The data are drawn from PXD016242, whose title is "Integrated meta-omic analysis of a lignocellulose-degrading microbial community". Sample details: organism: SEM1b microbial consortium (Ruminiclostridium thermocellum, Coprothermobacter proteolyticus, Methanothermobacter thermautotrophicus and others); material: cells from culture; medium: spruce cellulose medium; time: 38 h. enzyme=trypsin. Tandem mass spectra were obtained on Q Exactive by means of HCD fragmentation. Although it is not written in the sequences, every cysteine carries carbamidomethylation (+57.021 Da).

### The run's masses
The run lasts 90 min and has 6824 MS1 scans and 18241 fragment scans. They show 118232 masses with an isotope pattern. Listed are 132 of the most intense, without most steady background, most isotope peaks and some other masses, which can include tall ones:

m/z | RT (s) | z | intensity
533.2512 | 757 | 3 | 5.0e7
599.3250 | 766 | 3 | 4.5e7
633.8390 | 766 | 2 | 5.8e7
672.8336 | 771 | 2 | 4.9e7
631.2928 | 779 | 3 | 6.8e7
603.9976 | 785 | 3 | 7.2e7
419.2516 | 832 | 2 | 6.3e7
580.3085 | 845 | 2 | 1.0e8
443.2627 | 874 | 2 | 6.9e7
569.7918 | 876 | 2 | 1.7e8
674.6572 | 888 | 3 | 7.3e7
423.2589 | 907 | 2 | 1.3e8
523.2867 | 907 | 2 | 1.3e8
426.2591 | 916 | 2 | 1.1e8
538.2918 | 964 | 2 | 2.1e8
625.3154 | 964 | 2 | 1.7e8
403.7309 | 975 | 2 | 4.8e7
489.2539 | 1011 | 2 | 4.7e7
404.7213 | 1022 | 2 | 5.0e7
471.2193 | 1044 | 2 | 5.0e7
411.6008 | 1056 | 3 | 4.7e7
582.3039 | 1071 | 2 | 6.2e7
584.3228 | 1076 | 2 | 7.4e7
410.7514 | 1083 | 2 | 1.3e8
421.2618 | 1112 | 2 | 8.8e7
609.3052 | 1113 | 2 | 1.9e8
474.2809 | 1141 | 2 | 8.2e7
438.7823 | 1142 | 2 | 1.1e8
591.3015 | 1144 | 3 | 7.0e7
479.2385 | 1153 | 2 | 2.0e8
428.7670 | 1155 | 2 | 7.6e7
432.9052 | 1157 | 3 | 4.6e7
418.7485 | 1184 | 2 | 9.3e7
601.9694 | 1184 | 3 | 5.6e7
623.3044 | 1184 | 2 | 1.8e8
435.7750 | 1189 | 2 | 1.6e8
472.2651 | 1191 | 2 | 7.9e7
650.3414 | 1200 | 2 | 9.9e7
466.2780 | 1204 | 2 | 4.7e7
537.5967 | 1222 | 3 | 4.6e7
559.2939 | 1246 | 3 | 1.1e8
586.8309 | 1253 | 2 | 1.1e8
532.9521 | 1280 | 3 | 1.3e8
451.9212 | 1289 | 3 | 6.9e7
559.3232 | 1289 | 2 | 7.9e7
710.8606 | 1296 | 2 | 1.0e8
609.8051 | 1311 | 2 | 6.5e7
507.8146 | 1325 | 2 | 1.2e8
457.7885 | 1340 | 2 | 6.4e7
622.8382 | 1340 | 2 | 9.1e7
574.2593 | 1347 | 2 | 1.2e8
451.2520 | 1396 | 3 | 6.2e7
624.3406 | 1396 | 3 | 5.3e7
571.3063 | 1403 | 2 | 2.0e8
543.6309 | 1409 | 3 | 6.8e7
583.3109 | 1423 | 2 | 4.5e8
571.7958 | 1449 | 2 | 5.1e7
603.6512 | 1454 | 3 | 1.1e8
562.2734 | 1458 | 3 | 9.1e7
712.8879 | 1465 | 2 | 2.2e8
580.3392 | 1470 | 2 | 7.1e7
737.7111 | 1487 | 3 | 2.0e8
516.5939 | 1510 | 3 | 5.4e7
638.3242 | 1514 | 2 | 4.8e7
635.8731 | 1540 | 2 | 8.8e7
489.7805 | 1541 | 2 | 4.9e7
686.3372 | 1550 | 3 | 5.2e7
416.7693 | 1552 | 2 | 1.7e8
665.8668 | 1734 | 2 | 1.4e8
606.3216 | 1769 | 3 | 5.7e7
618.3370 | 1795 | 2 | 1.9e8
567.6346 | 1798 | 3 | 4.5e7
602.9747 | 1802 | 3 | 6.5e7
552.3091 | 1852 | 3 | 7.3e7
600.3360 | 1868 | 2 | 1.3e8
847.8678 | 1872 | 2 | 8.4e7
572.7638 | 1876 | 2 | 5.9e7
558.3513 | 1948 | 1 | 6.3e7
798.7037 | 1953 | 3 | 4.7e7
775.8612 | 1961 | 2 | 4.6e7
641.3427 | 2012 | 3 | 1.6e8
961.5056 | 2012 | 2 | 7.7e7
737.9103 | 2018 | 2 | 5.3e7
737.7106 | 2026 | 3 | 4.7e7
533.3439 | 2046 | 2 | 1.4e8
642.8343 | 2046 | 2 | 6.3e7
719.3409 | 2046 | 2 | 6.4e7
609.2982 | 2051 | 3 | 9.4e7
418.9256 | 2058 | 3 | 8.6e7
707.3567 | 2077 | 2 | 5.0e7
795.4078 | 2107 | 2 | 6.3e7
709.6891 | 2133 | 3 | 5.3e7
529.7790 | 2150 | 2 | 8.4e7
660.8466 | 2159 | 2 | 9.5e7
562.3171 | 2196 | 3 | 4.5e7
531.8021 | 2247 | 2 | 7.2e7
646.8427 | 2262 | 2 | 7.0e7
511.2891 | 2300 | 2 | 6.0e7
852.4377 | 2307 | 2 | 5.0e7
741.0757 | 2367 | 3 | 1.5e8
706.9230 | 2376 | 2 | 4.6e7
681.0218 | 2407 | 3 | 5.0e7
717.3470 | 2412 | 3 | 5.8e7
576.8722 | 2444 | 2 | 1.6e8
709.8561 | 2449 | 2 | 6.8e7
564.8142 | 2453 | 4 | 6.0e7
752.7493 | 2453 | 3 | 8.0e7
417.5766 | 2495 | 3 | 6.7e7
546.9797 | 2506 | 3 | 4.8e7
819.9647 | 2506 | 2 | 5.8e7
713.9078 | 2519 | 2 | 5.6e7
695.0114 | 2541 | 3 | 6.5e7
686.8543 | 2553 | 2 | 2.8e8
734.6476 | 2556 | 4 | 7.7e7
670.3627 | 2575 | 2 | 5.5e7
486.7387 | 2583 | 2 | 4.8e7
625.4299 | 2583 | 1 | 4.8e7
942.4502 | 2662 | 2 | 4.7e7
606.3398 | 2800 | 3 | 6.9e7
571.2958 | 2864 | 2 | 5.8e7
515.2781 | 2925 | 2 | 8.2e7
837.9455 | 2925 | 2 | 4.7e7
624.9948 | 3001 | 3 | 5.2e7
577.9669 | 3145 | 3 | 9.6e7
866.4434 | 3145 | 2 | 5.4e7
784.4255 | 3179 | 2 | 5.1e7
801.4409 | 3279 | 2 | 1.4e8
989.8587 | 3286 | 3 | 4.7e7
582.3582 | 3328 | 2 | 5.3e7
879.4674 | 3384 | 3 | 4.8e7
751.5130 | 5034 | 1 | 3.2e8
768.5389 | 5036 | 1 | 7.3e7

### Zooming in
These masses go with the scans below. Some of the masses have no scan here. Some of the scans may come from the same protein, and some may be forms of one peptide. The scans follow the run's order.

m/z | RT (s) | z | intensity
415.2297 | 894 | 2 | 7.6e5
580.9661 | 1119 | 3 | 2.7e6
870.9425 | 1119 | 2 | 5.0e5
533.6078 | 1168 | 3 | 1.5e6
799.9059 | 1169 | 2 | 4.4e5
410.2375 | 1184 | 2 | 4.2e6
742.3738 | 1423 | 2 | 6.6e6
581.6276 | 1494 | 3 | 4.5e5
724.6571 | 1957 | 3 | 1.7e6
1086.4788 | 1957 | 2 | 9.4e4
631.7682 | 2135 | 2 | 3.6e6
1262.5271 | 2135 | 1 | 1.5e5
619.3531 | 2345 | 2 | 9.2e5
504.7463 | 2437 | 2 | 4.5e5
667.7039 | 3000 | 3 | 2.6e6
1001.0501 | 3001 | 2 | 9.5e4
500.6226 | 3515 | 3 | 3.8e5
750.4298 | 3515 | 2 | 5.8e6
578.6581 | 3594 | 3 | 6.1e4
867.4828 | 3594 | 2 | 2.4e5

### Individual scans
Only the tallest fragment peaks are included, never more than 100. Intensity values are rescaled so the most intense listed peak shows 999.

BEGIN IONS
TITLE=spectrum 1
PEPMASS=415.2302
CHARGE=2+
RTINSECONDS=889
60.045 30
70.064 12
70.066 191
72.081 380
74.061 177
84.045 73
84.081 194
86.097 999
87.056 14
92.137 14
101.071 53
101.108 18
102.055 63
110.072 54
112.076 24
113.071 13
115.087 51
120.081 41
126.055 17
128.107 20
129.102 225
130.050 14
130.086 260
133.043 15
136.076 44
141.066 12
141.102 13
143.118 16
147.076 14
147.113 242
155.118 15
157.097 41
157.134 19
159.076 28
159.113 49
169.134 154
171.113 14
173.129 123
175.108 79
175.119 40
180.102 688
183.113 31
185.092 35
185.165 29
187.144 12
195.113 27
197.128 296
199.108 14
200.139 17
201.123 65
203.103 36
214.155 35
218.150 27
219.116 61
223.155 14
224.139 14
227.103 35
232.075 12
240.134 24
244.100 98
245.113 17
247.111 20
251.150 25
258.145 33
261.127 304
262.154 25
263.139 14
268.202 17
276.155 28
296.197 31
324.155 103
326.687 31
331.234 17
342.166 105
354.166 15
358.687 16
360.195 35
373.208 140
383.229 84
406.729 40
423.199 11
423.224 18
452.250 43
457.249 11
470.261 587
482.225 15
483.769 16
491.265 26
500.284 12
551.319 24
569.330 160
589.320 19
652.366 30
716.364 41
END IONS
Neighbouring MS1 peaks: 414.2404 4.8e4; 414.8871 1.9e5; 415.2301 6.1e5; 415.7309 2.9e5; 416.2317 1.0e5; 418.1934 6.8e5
Peptide call: LM(ox)VPPEK - near certain, 99%
Source protein: Argininosuccinate synthase (argG, A3DBU1, Acetivibrio thermocellus)
Ions assigned:
mz,ion
86.097,imm. L/I
470.261,y4+
72.081,imm. V
261.127,b2+
197.128,b2-CH4SO+
130.086,y1-NH3+
147.113,y1+
129.102,y1-H2O+
84.081,imm. K-NH3
70.066,imm. P
569.330,y5+
373.208,y3+
324.155,int(PPE)
383.229,parent-CH4SO++
84.045,imm. E-H2O
102.055,imm. E
219.116,int(M(ox)V-CO)
452.250,y4-H2O+
716.364,y6+
360.195,b3+
227.103,int(PE)
258.145,y2-H2O+
326.687,y6-CH4SO++
296.197,b3-CH4SO+
652.366,y6-CH4SO+
276.155,y2+
195.113,int(PP)
551.319,y5-H2O+
247.111,int(M(ox)V)
423.224,int(VPPE)
101.108,imm. K
358.687,y6++
199.108,int(PE-CO)
457.249,b4+

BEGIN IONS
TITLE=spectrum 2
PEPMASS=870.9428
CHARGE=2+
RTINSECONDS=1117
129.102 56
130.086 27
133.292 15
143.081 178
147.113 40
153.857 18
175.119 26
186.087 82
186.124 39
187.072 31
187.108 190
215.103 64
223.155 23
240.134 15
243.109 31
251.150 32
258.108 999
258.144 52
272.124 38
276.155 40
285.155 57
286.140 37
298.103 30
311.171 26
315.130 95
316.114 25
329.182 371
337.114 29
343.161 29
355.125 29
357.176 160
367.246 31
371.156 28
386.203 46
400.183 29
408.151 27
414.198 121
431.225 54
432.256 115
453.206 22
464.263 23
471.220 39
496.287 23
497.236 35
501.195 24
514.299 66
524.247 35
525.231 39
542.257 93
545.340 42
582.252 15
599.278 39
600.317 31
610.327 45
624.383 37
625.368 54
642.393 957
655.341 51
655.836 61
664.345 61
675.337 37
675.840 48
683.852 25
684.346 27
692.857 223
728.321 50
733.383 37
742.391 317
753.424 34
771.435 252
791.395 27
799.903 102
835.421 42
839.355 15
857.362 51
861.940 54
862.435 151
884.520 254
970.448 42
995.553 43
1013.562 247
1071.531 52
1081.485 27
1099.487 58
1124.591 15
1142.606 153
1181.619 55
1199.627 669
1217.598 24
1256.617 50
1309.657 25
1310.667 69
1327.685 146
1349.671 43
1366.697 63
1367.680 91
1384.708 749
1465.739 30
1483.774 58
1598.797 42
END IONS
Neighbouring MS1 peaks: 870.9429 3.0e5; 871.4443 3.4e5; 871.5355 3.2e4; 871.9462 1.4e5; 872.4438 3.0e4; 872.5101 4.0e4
Peptide call: AADVGQGEELEPLREK - near certain, 99%
Source protein: Argininosuccinate synthase (argG, A3DBU1, Acetivibrio thermocellus)
Ions assigned:
mz,ion
258.108,b3+
642.393,y5+
1384.708,y12+
1199.627,y10+
329.182,a4+
742.391,y13++
884.520,y7+
771.435,y6+
1013.562,y8+
692.857,y12++
187.108,int(DV-CO)
143.081,b2+
357.176,b4+
1142.606,y9+
862.435,parent-NH3++
1327.685,y11+
414.198,b5+
432.256,y3+
799.903,y14++
315.130,int(QGE)
542.257,b6+
1367.680,y12-NH3+
186.087,int(GQ)
1310.667,y11-NH3+
215.103,int(DV)
1366.697,y12-H2O+
655.836,y11-NH3++
664.345,y11++
1099.487,b11+
1483.774,y13+
285.155,int(VGQ)
129.102,y1-H2O+
1181.619,y10-H2O+
861.940,parent-H2O++
625.368,y5-NH3+
258.144,y2-H2O+
857.362,b9+
655.341,y11-H2O++
728.321,b8+
386.203,a5+
995.553,y8-H2O+
970.448,b10+
545.340,y4+
1598.797,y14+
835.421,y15++
147.113,y1+
276.155,y2+
525.231,b6-NH3+
599.278,b7+
272.124,int(DVG)
624.383,y5-H2O+
733.383,y13-H2O++
286.140,int(ADV)
524.247,b6-H2O+
753.424,y6-H2O+
243.109,int(GQG)
367.246,int(PLR)
600.317,y10++
187.072,int(AD)
1465.739,b14+
298.103,int(GEE-H2O)
343.161,int(ADVG)
400.183,int(DVGQ)
684.346,y12-NH3++
791.395,y14-NH3++
130.086,y1-NH3+
1081.485,b11-H2O+
683.852,y12-H2O++
316.114,int(GEE)
496.287,int(EPLR)
1124.591,y9-H2O+
839.355,b9-H2O+
582.252,b7-NH3+

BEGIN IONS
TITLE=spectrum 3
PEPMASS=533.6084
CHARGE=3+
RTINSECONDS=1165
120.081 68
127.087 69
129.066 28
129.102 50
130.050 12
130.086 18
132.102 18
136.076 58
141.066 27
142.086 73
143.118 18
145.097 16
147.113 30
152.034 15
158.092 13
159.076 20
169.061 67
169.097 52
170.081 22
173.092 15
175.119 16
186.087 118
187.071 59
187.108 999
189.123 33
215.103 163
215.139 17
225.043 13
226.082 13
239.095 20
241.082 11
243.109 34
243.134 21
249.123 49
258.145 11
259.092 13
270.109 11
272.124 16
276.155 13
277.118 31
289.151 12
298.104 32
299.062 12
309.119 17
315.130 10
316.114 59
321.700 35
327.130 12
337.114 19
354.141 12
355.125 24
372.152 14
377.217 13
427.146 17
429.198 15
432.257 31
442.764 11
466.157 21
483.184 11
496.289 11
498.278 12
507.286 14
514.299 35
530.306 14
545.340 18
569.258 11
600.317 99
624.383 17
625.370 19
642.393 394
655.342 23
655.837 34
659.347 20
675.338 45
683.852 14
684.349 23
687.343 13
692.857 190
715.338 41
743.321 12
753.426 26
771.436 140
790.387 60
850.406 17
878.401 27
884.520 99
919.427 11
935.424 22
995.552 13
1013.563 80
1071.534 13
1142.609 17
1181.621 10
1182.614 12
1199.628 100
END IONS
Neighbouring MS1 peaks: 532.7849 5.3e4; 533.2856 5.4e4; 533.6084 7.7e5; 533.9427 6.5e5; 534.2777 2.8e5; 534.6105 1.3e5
Compared with scan 2, this peptide measures about 142.07 Da lighter. The peaks in common include scan 2's y5+, y6+, y7+, y8+, y9+, y10+, y10++ and y12++. Moved by the same mass: that scan's b4+ to 215.103 (b2+ here), b5+ to 272.124 (b3+ here).
Peptide call: DVGQGEELEPLREK - near certain, 99%
Source protein: Argininosuccinate synthase (argG, A3DBU1, Acetivibrio thermocellus)
Ions assigned:
mz,ion
187.108,a2+
642.393,y5+
692.857,y12++
215.103,b2+
771.436,y6+
186.087,int(GQ)
1199.628,y10+
600.317,y10++
884.520,y7+
1013.563,y8+
169.061,int(GE-H2O)
187.071,int(GE)
316.114,int(GEE)
129.102,y1-H2O+
321.700,y5++
243.109,int(GQG)
655.837,y11-NH3++
298.104,int(GEE-H2O)
432.257,y3+
147.113,y1+
753.426,y6-H2O+
655.342,y11-H2O++
684.349,y12-NH3++
243.134,int(EL)
159.076,int(GE-CO)
625.370,y5-NH3+
130.086,y1-NH3+
545.340,y4+
1142.609,y9+
215.139,int(EL-CO)
624.383,y5-H2O+
272.124,b3+
429.198,int(GEEL)
507.286,y8++
372.152,int(GQGE)
683.852,y12-H2O++
377.217,y6-H2O++
995.552,y8-H2O+
259.092,int(EE)
276.155,y2+
158.092,int(GQ-CO)
498.278,y8-H2O++
1182.614,y10-H2O+ M+1
241.082,int(EE-H2O)
442.764,y7++
258.145,y2-H2O+
496.289,int(EPLR)
1181.621,y10-H2O+
315.130,int(QGE)

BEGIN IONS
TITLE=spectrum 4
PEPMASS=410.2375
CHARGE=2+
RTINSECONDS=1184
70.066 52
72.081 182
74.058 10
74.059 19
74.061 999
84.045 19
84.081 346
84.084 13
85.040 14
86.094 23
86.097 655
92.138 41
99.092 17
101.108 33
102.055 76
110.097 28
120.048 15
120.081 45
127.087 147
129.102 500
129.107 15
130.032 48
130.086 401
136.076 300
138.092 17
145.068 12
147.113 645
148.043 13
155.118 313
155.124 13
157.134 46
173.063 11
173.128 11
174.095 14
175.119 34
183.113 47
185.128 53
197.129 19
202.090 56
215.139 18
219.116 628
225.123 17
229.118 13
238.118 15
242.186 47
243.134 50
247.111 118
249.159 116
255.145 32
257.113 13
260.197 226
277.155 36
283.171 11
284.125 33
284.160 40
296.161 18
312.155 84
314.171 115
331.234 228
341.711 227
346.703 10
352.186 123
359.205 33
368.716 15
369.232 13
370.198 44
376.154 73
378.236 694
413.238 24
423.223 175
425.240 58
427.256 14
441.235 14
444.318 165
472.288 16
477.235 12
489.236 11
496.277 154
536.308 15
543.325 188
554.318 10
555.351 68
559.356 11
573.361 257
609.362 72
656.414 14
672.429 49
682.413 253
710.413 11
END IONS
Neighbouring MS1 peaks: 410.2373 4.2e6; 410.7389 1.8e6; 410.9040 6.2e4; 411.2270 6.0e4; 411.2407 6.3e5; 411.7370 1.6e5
Peptide call: M(ox)VEIALK - near certain, 99%
Source protein: Argininosuccinate synthase (argG, A3DBU1, Acetivibrio thermocellus)
Ions assigned:
mz,ion
378.236,parent-CH4SO++
86.097,imm. L/I
147.113,y1+
219.116,a2+
129.102,y1-H2O+
130.086,y1-NH3+
84.081,imm. K-NH3
573.361,y5+
331.234,y3+
260.197,y2+
72.081,imm. V
444.318,y4+
496.277,b5-CH4SO+
247.111,b2+
314.171,int(EIA)
312.155,b3-CH4SO+
102.055,imm. E
376.154,b3+
609.362,b6-CH4SO+
555.351,y5-H2O+
425.240,b4-CH4SO+
672.429,y6+
242.186,y2-H2O+
183.113,b2-CH4SO+
101.108,imm. K
413.238,int(VEIA)
84.045,imm. E-H2O
296.161,int(EIA-H2O)
120.048,a1+
427.256,int(EIAL)
489.236,b4+
Probable second peptide in the scan: YLAISPR, charge 2, m/z 410.24; its peaks: y1+ 175.119, b2+ 277.155, y3+ 359.205, y4+ 472.288, y5+ 543.325, y6+ 656.414

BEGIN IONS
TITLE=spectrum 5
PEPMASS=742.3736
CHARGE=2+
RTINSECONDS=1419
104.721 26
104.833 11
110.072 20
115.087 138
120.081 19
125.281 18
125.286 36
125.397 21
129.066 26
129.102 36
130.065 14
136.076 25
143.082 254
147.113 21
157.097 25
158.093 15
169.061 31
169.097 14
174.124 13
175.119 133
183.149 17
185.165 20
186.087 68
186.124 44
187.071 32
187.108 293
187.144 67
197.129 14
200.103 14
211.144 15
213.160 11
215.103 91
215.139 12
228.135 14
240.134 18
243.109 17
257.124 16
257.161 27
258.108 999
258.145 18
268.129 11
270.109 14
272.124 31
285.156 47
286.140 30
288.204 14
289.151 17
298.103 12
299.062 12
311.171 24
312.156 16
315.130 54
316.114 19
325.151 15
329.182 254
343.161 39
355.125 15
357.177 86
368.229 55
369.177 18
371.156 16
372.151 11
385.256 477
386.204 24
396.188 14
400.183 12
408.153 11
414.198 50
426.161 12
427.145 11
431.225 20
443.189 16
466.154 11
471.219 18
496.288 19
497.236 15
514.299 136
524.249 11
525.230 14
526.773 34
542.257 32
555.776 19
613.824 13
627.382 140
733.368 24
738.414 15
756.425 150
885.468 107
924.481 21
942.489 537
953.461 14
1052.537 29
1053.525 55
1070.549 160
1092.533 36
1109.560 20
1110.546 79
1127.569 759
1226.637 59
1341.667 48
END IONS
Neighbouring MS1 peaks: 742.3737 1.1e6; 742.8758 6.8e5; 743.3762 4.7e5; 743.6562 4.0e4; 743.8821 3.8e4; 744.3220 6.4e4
Relative to scan 2, this peptide measures about 257.14 Da lighter. The peaks in common include scan 2's b2+, b3+, b4+, b5+ and b6+. Shifted by that mass: that scan's y3+ to 175.119 (y1+ here), y4+ to 288.204 (y2+ here), y5+ to 385.256 (y3+ here), y6+ to 514.299 (y4+ here), y7+ to 627.382 (y5+ here).
Peptide call: AADVGQGEELEPLR - near certain, 99%
Source protein: Argininosuccinate synthase (argG, A3DBU1, Acetivibrio thermocellus)
Ions assigned:
mz,ion
258.108,b3+
1127.569,y10+
942.489,y8+
385.256,y3+
187.108,int(DV-CO)
143.082,b2+
329.182,a4+
1070.549,y9+
756.425,y6+
627.382,y5+
115.087,a2+
514.299,y4+
175.119,y1+
885.468,y7+
215.103,int(DV)
357.177,b4+
1110.546,y10-NH3+
186.087,int(GQ)
1226.637,y11+
368.229,y3-NH3+
1053.525,y9-NH3+
315.130,int(QGE)
414.198,b5+
1341.667,y12+
285.156,int(VGQ)
343.161,int(ADVG)
129.102,int(VG-CO)
526.773,y9-H2O++
187.071,int(AD)
542.257,b6+
272.124,int(DVG)
286.140,int(ADV)
1052.537,y9-H2O+
157.097,int(VG)
386.204,a5+
733.368,parent-H2O++
924.481,y8-H2O+
1109.560,y10-H2O+
555.776,y10-NH3++
496.288,y4-H2O+
316.114,int(GEE)
243.109,int(GQG)
183.149,int(PL-CO)
738.414,y6-H2O+
211.144,int(PL)
158.093,y1-NH3+
525.230,b6-NH3+
396.188,b5-H2O+
288.204,y2+
613.824,y11++
400.183,int(DVGQ)
298.103,int(GEE-H2O)
372.151,int(GQGE)
524.249,b6-H2O+

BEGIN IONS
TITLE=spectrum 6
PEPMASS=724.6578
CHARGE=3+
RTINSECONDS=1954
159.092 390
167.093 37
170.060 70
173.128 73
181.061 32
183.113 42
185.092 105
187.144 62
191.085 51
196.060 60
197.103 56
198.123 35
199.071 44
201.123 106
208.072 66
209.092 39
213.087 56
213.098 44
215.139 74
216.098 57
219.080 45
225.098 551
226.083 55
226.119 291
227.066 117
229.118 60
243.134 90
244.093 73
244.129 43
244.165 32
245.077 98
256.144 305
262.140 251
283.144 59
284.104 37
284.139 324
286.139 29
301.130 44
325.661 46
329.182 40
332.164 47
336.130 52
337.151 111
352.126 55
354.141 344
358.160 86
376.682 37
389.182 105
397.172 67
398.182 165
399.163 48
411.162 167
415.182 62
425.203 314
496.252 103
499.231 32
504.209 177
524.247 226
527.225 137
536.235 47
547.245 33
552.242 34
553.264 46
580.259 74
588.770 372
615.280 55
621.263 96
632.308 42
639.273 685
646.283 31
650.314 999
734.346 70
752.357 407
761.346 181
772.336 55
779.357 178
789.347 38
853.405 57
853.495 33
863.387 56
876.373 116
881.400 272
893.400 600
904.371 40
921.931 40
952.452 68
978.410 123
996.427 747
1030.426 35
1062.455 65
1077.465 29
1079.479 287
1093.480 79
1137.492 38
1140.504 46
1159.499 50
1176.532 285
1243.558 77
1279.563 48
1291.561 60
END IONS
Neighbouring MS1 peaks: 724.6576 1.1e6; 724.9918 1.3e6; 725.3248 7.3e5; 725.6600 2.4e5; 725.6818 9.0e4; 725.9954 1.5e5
Peptide call: SHEGLDLEDPWNEPQYDK - near certain, 99%
Source protein: Argininosuccinate synthase (argG, A3DBU1, Acetivibrio thermocellus)
Ions assigned:
mz,ion
650.314,y5+
996.427,b9+
639.273,b6+
893.400,y7+
225.098,b2+
752.357,b7+
159.092,imm. W
588.770,y9++
354.141,b3+
284.139,int(PW)
425.203,y3+
256.144,int(PW-CO)
226.119,int(PQ)
1079.479,y8+
1176.532,y9+
881.400,b8+
262.140,y2+
524.247,b5+
761.346,y6-H2O+
779.357,y6+
504.209,int(PQYD)
411.162,b4+
398.182,int(PWN)
527.225,int(PWNE)
978.410,b9-H2O+
227.066,int(ED-H2O)
876.373,y7-NH3+
201.123,int(LD-CO)
185.092,int(DP-CO)
389.182,int(PQY)
496.252,a5+
245.077,int(ED)
621.263,b6-H2O+
243.134,int(LE)
358.160,int(DLE)
1093.480,b10+
215.139,int(LE-CO)
580.259,y9-NH3++
244.093,int(NE)
734.346,b7-H2O+
1062.455,y8-NH3+
415.182,int(EGLD)
229.118,int(LD)
1291.561,y10+
853.405,a8+
216.098,int(NE-CO)
863.387,b8-H2O+
213.087,int(DP)
197.103,a2+
226.083,int(NE-H2O)
336.130,b3-H2O+
1159.499,y9-NH3+
1279.563,b11+
399.163,int(DPW)
536.235,y4-NH3+
325.661,y5++
553.264,y4+
301.130,int(WN)
244.129,y2-H2O+
632.308,y5-H2O+
376.682,b7++
198.123,int(PQ-CO)
547.245,b10++
646.283,y10++
286.139,int(GLD)

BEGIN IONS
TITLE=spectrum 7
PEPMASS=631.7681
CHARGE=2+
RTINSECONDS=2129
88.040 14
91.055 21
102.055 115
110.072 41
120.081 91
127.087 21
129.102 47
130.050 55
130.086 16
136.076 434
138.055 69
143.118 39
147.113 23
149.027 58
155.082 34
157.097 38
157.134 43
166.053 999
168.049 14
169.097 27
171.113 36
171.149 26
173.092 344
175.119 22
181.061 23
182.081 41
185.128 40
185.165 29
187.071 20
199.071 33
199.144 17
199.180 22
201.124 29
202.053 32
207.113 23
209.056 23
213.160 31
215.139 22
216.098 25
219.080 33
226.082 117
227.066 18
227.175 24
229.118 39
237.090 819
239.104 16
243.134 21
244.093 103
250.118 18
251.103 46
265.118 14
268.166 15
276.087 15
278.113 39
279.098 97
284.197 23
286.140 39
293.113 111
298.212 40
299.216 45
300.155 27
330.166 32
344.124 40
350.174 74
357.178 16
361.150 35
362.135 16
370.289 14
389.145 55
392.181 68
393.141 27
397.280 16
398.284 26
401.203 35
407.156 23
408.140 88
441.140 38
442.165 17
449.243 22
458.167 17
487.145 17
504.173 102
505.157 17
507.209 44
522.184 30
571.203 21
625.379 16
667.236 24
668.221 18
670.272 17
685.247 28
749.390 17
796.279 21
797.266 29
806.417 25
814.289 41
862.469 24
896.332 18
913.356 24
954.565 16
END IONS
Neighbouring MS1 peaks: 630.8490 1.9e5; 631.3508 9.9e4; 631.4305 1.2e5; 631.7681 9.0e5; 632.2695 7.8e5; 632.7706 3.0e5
Peptide call: ENYDYEVIAM(ox) - near certain, 99%
Source protein: Argininosuccinate synthase (argG, A3DBU1, Acetivibrio thermocellus)
Ions assigned:
mz,ion
166.053,y1+
237.090,y2+
136.076,imm. Y
173.092,y2-CH4SO+
226.082,b2-H2O+
102.055,a1+
293.113,int(YE)
244.093,b2+
504.173,b4-H2O+
279.098,int(YD)
408.140,int(DYE)
350.174,y3+
392.181,int(YEV)
389.145,b3-H2O+
251.103,int(YD-CO)
507.209,int(DYEV)
157.134,int(IA-CO)
814.289,b6+
185.128,int(IA)
229.118,int(EV)
278.113,int(NY)
219.080,y2-H2O+
213.160,int(VI)
522.184,b4+
185.165,int(VI-CO)
797.266,b6-NH3+
201.124,int(EV-CO)
685.247,b5+
393.141,int(NYD)
216.098,a2+
667.236,b5-H2O+
913.356,b7+
284.197,int(VIA)
407.156,b3+
449.243,y4+
796.279,b6-H2O+
571.203,int(YDYE)
896.332,b7-NH3+
668.221,b5-NH3+
227.066,b2-NH3+
250.118,int(NY-CO)
505.157,b4-NH3+
265.118,int(YE-CO)
88.040,imm. D

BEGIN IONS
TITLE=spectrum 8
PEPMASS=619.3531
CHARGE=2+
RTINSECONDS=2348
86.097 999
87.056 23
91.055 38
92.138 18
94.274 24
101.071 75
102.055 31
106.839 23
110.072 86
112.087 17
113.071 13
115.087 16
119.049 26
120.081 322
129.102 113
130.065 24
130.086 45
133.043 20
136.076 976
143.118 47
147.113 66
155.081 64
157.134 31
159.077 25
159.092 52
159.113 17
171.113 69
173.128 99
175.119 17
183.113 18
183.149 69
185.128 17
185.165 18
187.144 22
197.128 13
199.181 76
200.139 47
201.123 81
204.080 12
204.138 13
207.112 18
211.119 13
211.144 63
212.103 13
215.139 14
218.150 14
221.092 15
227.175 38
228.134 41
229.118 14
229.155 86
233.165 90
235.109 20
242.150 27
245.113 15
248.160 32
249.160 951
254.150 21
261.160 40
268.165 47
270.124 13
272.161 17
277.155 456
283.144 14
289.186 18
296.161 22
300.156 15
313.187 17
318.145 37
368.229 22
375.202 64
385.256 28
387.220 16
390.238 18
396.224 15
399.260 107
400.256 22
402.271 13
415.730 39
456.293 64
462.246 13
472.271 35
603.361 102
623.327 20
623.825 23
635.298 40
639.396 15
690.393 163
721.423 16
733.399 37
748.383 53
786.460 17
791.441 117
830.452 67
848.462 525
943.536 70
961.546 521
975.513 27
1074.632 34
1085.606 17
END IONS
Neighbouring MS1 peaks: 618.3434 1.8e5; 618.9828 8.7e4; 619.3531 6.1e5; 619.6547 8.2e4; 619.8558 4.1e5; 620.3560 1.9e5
Peptide call: YLLGTSFARPL - near certain, 99%
Source protein: Argininosuccinate synthase (argG, A3DBU1, Acetivibrio thermocellus)
Ions assigned:
mz,ion
86.097,imm. L/I
136.076,imm. Y
249.160,a2+
848.462,y8+
961.546,y9+
277.155,b2+
120.081,imm. F
690.393,y6+
791.441,y7+
603.361,y5+
229.155,y2+
199.181,int(LL-CO)
943.536,y9-H2O+
171.113,int(LG)
830.452,y8-H2O+
456.293,y4+
211.144,y2-H2O+
143.118,int(LG-CO)
415.730,y8-H2O++
227.175,int(LL)
472.271,y9-H2O++
1074.632,y10+
385.256,y3+
159.077,int(GT)
368.229,y3-NH3+
254.150,int(LGT-H2O)
235.109,int(SF)
207.112,int(SF-CO)
390.238,b3+
272.161,int(LGT)
112.087,imm. R-NH3
387.220,y7-H2O++
396.224,y7++
462.246,int(SFAR)

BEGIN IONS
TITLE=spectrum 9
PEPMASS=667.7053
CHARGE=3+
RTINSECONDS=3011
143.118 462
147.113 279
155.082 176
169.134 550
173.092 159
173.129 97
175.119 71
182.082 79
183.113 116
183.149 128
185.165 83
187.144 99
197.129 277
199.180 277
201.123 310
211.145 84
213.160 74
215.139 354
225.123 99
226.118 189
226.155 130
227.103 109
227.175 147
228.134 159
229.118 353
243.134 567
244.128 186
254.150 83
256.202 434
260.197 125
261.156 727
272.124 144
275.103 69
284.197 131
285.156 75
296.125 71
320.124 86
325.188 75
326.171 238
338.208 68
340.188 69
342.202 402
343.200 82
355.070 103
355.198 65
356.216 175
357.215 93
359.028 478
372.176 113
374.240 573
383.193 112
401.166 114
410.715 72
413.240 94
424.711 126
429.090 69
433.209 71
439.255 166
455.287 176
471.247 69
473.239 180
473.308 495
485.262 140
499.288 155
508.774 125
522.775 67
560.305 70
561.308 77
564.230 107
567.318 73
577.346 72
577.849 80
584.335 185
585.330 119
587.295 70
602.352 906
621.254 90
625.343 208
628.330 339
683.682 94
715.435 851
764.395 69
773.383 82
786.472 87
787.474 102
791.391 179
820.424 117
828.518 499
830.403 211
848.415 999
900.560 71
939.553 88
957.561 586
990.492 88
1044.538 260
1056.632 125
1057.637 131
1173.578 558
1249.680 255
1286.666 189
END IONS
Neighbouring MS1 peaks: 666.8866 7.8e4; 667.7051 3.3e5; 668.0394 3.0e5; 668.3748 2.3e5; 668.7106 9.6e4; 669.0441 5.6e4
Peptide call: KVN(deam)GVEYGPVELIEVLNK - very likely, 95%
Source protein: Argininosuccinate synthase (argG, A3DBU1, Acetivibrio thermocellus)
Ions assigned:
mz,ion
848.415,b8+
602.352,y5+
715.435,y6+
261.156,y2+
957.561,y8+
374.240,y3+
243.134,int(EL)
1173.578,b11+
169.134,int(PV-CO)
828.518,y7+
473.308,y4+
342.202,int(VEL)
215.139,int(EL-CO)
229.118,int(VE)
628.330,b6+
201.123,int(VE-CO)
147.113,y1+
199.180,int(LI-CO)
197.129,int(PV)
1044.538,b10+
326.171,b3-NH3+
830.403,b8-H2O+
1286.666,b12+
244.128,y2-NH3+
584.335,y5-H2O+
473.239,b9++
791.391,b7+
455.287,int(VELI)
155.082,int(GP)
356.216,int(ELI)
439.255,int(PVEL)
228.134,int(LN)
499.288,b5+
227.175,int(LI)
272.124,int(VN(deam)G)
485.262,int(ELIE)
1057.637,y9+ M+1
424.711,b8++
1056.632,y9+
585.330,y5-NH3+
820.424,a8+
401.166,int(N(deam)GVE)
383.193,b4-NH3+
225.123,int(EL-H2O)
357.215,y3-NH3+
939.553,y8-H2O+
211.145,b2-NH3+
185.165,int(VL-CO)
254.150,int(GPV)
343.200,b3+
773.383,b7-H2O+
577.849,y10++ M+1
325.188,b3-H2O+
213.160,int(VL)
577.346,y10++
587.295,b11++
338.208,int(ELI-H2O)
522.775,b10++

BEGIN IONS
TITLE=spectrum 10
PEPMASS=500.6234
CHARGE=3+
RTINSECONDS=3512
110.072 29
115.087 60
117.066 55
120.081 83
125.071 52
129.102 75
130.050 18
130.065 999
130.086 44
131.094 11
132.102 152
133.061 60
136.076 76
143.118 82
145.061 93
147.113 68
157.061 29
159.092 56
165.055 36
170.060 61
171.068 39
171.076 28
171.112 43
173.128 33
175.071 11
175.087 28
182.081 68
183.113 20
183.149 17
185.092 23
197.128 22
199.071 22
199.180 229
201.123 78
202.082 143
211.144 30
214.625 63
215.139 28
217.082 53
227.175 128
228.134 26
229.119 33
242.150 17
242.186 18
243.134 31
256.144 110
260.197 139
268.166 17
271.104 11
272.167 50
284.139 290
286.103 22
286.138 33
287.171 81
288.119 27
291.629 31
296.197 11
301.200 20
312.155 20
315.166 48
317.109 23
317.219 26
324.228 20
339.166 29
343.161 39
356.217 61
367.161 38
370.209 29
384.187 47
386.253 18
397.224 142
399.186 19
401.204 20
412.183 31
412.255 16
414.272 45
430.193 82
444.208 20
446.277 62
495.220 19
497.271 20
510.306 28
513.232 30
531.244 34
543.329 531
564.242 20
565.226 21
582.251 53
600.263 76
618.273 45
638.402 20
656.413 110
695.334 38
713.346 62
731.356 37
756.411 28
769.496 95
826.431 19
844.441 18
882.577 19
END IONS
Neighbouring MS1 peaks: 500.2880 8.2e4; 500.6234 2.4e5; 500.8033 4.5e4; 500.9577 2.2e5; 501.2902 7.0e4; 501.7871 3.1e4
Peptide call: SGGLDTSIIIPWLK - near certain, 99%
Source protein: Argininosuccinate synthase (argG, A3DBU1, Acetivibrio thermocellus)
Ions assigned:
mz,ion
543.329,y4+
202.082,b3+
397.224,int(IPW)
260.197,y2+
656.413,y5+
769.496,y6+
145.061,b2+
430.193,b5+
287.171,a4+
600.263,b7-H2O+
129.102,y1-H2O+
147.113,y1+
446.277,y3+
713.346,b8-H2O+
159.092,imm. W
117.066,a2+
272.167,y4++
315.166,b4+
618.273,b7+
130.086,y1-NH3+
343.161,int(GGLD)
731.356,b8+
531.244,b6+
286.138,int(GLD)
412.183,b5-H2O+
513.232,b6-H2O+
510.306,int(IIPW)
228.134,int(GGL)
324.228,int(IIP)
826.431,b9-H2O+
882.577,y7+
242.186,y2-H2O+
844.441,b9+

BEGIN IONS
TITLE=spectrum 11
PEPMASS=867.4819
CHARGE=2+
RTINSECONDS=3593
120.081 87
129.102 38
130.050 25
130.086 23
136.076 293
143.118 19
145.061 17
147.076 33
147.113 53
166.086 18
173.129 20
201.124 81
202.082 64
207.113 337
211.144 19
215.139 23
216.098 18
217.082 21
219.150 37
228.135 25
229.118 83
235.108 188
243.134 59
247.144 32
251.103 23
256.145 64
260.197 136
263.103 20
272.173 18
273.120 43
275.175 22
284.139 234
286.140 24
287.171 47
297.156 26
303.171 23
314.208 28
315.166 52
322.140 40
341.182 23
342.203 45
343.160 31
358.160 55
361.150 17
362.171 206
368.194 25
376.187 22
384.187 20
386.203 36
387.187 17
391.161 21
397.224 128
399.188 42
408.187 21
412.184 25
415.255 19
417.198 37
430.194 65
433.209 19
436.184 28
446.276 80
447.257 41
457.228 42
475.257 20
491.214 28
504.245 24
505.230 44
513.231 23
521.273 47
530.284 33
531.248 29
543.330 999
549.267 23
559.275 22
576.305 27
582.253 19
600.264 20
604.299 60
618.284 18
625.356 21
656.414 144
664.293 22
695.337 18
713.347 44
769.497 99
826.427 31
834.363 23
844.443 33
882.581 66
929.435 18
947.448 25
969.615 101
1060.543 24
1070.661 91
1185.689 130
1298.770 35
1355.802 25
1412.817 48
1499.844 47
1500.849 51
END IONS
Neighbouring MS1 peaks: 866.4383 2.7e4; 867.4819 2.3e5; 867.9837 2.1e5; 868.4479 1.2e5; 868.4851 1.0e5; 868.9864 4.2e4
Relative to scan 10, this peptide measures about 234.10 Da heavier. Recurring here: scan 10's y1+, y2+, y3+, y4+, y5+, y6+ and y7+. Shifted by that mass: scan 10's b3+ to 436.184 (b5+ here), b4+ to 549.267 (b6+ here), b5+ to 664.293 (b7+ here).
Peptide call: AYSGGLDTSIIIPWLK - near certain, 99%
Source protein: Argininosuccinate synthase (argG, A3DBU1, Acetivibrio thermocellus)
Ions assigned:
mz,ion
543.330,y4+
207.113,a2+
136.076,imm. Y
284.139,int(PW)
235.108,b2+
656.414,y5+
260.197,y2+
1185.689,y10+
397.224,int(IPW)
969.615,y8+
769.497,y6+
1070.661,y9+
229.118,int(LD)
201.124,int(SI)
446.276,y3+
882.581,y7+
202.082,int(SGG)
256.145,int(PW-CO)
147.113,y1+
315.166,int(SGGL)
1500.849,y14+ M+1
1412.817,y13+
1499.844,y14+
521.273,a6+
322.140,b3+
129.102,y1-H2O+
417.198,int(LDTS)
1298.770,y11+
343.160,int(GGLD)
436.184,b5+
314.208,int(SII)
228.135,int(GGL)
947.448,b10-H2O+
1355.802,y12+
286.140,int(GLD)
251.103,int(YS)
549.267,b6+
834.363,b9-H2O+
130.086,y1-NH3+
664.293,b7+
408.187,a5+
217.082,int(DT)
173.129,int(SI-CO)
415.255,int(TSII)
211.144,int(IP)
361.150,b4-H2O+
145.061,int(SG)
387.187,int(GLDT)

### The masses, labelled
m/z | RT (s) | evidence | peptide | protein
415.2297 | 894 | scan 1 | LM(ox)VPPEK | argG
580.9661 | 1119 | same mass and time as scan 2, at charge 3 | AADVGQGEELEPLREK | argG
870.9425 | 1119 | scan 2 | AADVGQGEELEPLREK | argG
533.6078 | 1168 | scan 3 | DVGQGEELEPLREK | argG
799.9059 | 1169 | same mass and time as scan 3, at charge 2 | DVGQGEELEPLREK | argG
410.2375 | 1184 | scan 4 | M(ox)VEIALK | argG
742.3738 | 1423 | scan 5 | AADVGQGEELEPLR | argG
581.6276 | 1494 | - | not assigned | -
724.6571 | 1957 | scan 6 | SHEGLDLEDPWNEPQYDK | argG
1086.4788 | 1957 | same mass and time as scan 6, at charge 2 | SHEGLDLEDPWNEPQYDK | argG
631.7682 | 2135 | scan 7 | ENYDYEVIAM(ox) | argG
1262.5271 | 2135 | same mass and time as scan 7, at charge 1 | ENYDYEVIAM(ox) | argG
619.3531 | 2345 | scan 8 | YLLGTSFARPL | argG
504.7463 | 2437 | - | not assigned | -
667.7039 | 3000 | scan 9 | KVN(deam)GVEYGPVELIEVLNK | argG
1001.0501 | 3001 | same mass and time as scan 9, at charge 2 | KVN(deam)GVEYGPVELIEVLNK | argG
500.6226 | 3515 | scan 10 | SGGLDTSIIIPWLK | argG
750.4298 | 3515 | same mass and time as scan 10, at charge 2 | SGGLDTSIIIPWLK | argG
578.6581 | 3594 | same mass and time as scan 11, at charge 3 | AYSGGLDTSIIIPWLK | argG
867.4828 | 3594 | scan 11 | AYSGGLDTSIIIPWLK | argG

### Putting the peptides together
- Scans 1, 2, 3, 4, 5, 6, 7, 8, 9, 10 and 11: 11 peptides of Argininosuccinate synthase (argG, A3DBU1, Acetivibrio thermocellus). These scans cover residues 10-51, 88-98, 103-109, 186-203, 207-213 and 232-249 of its 405 residues.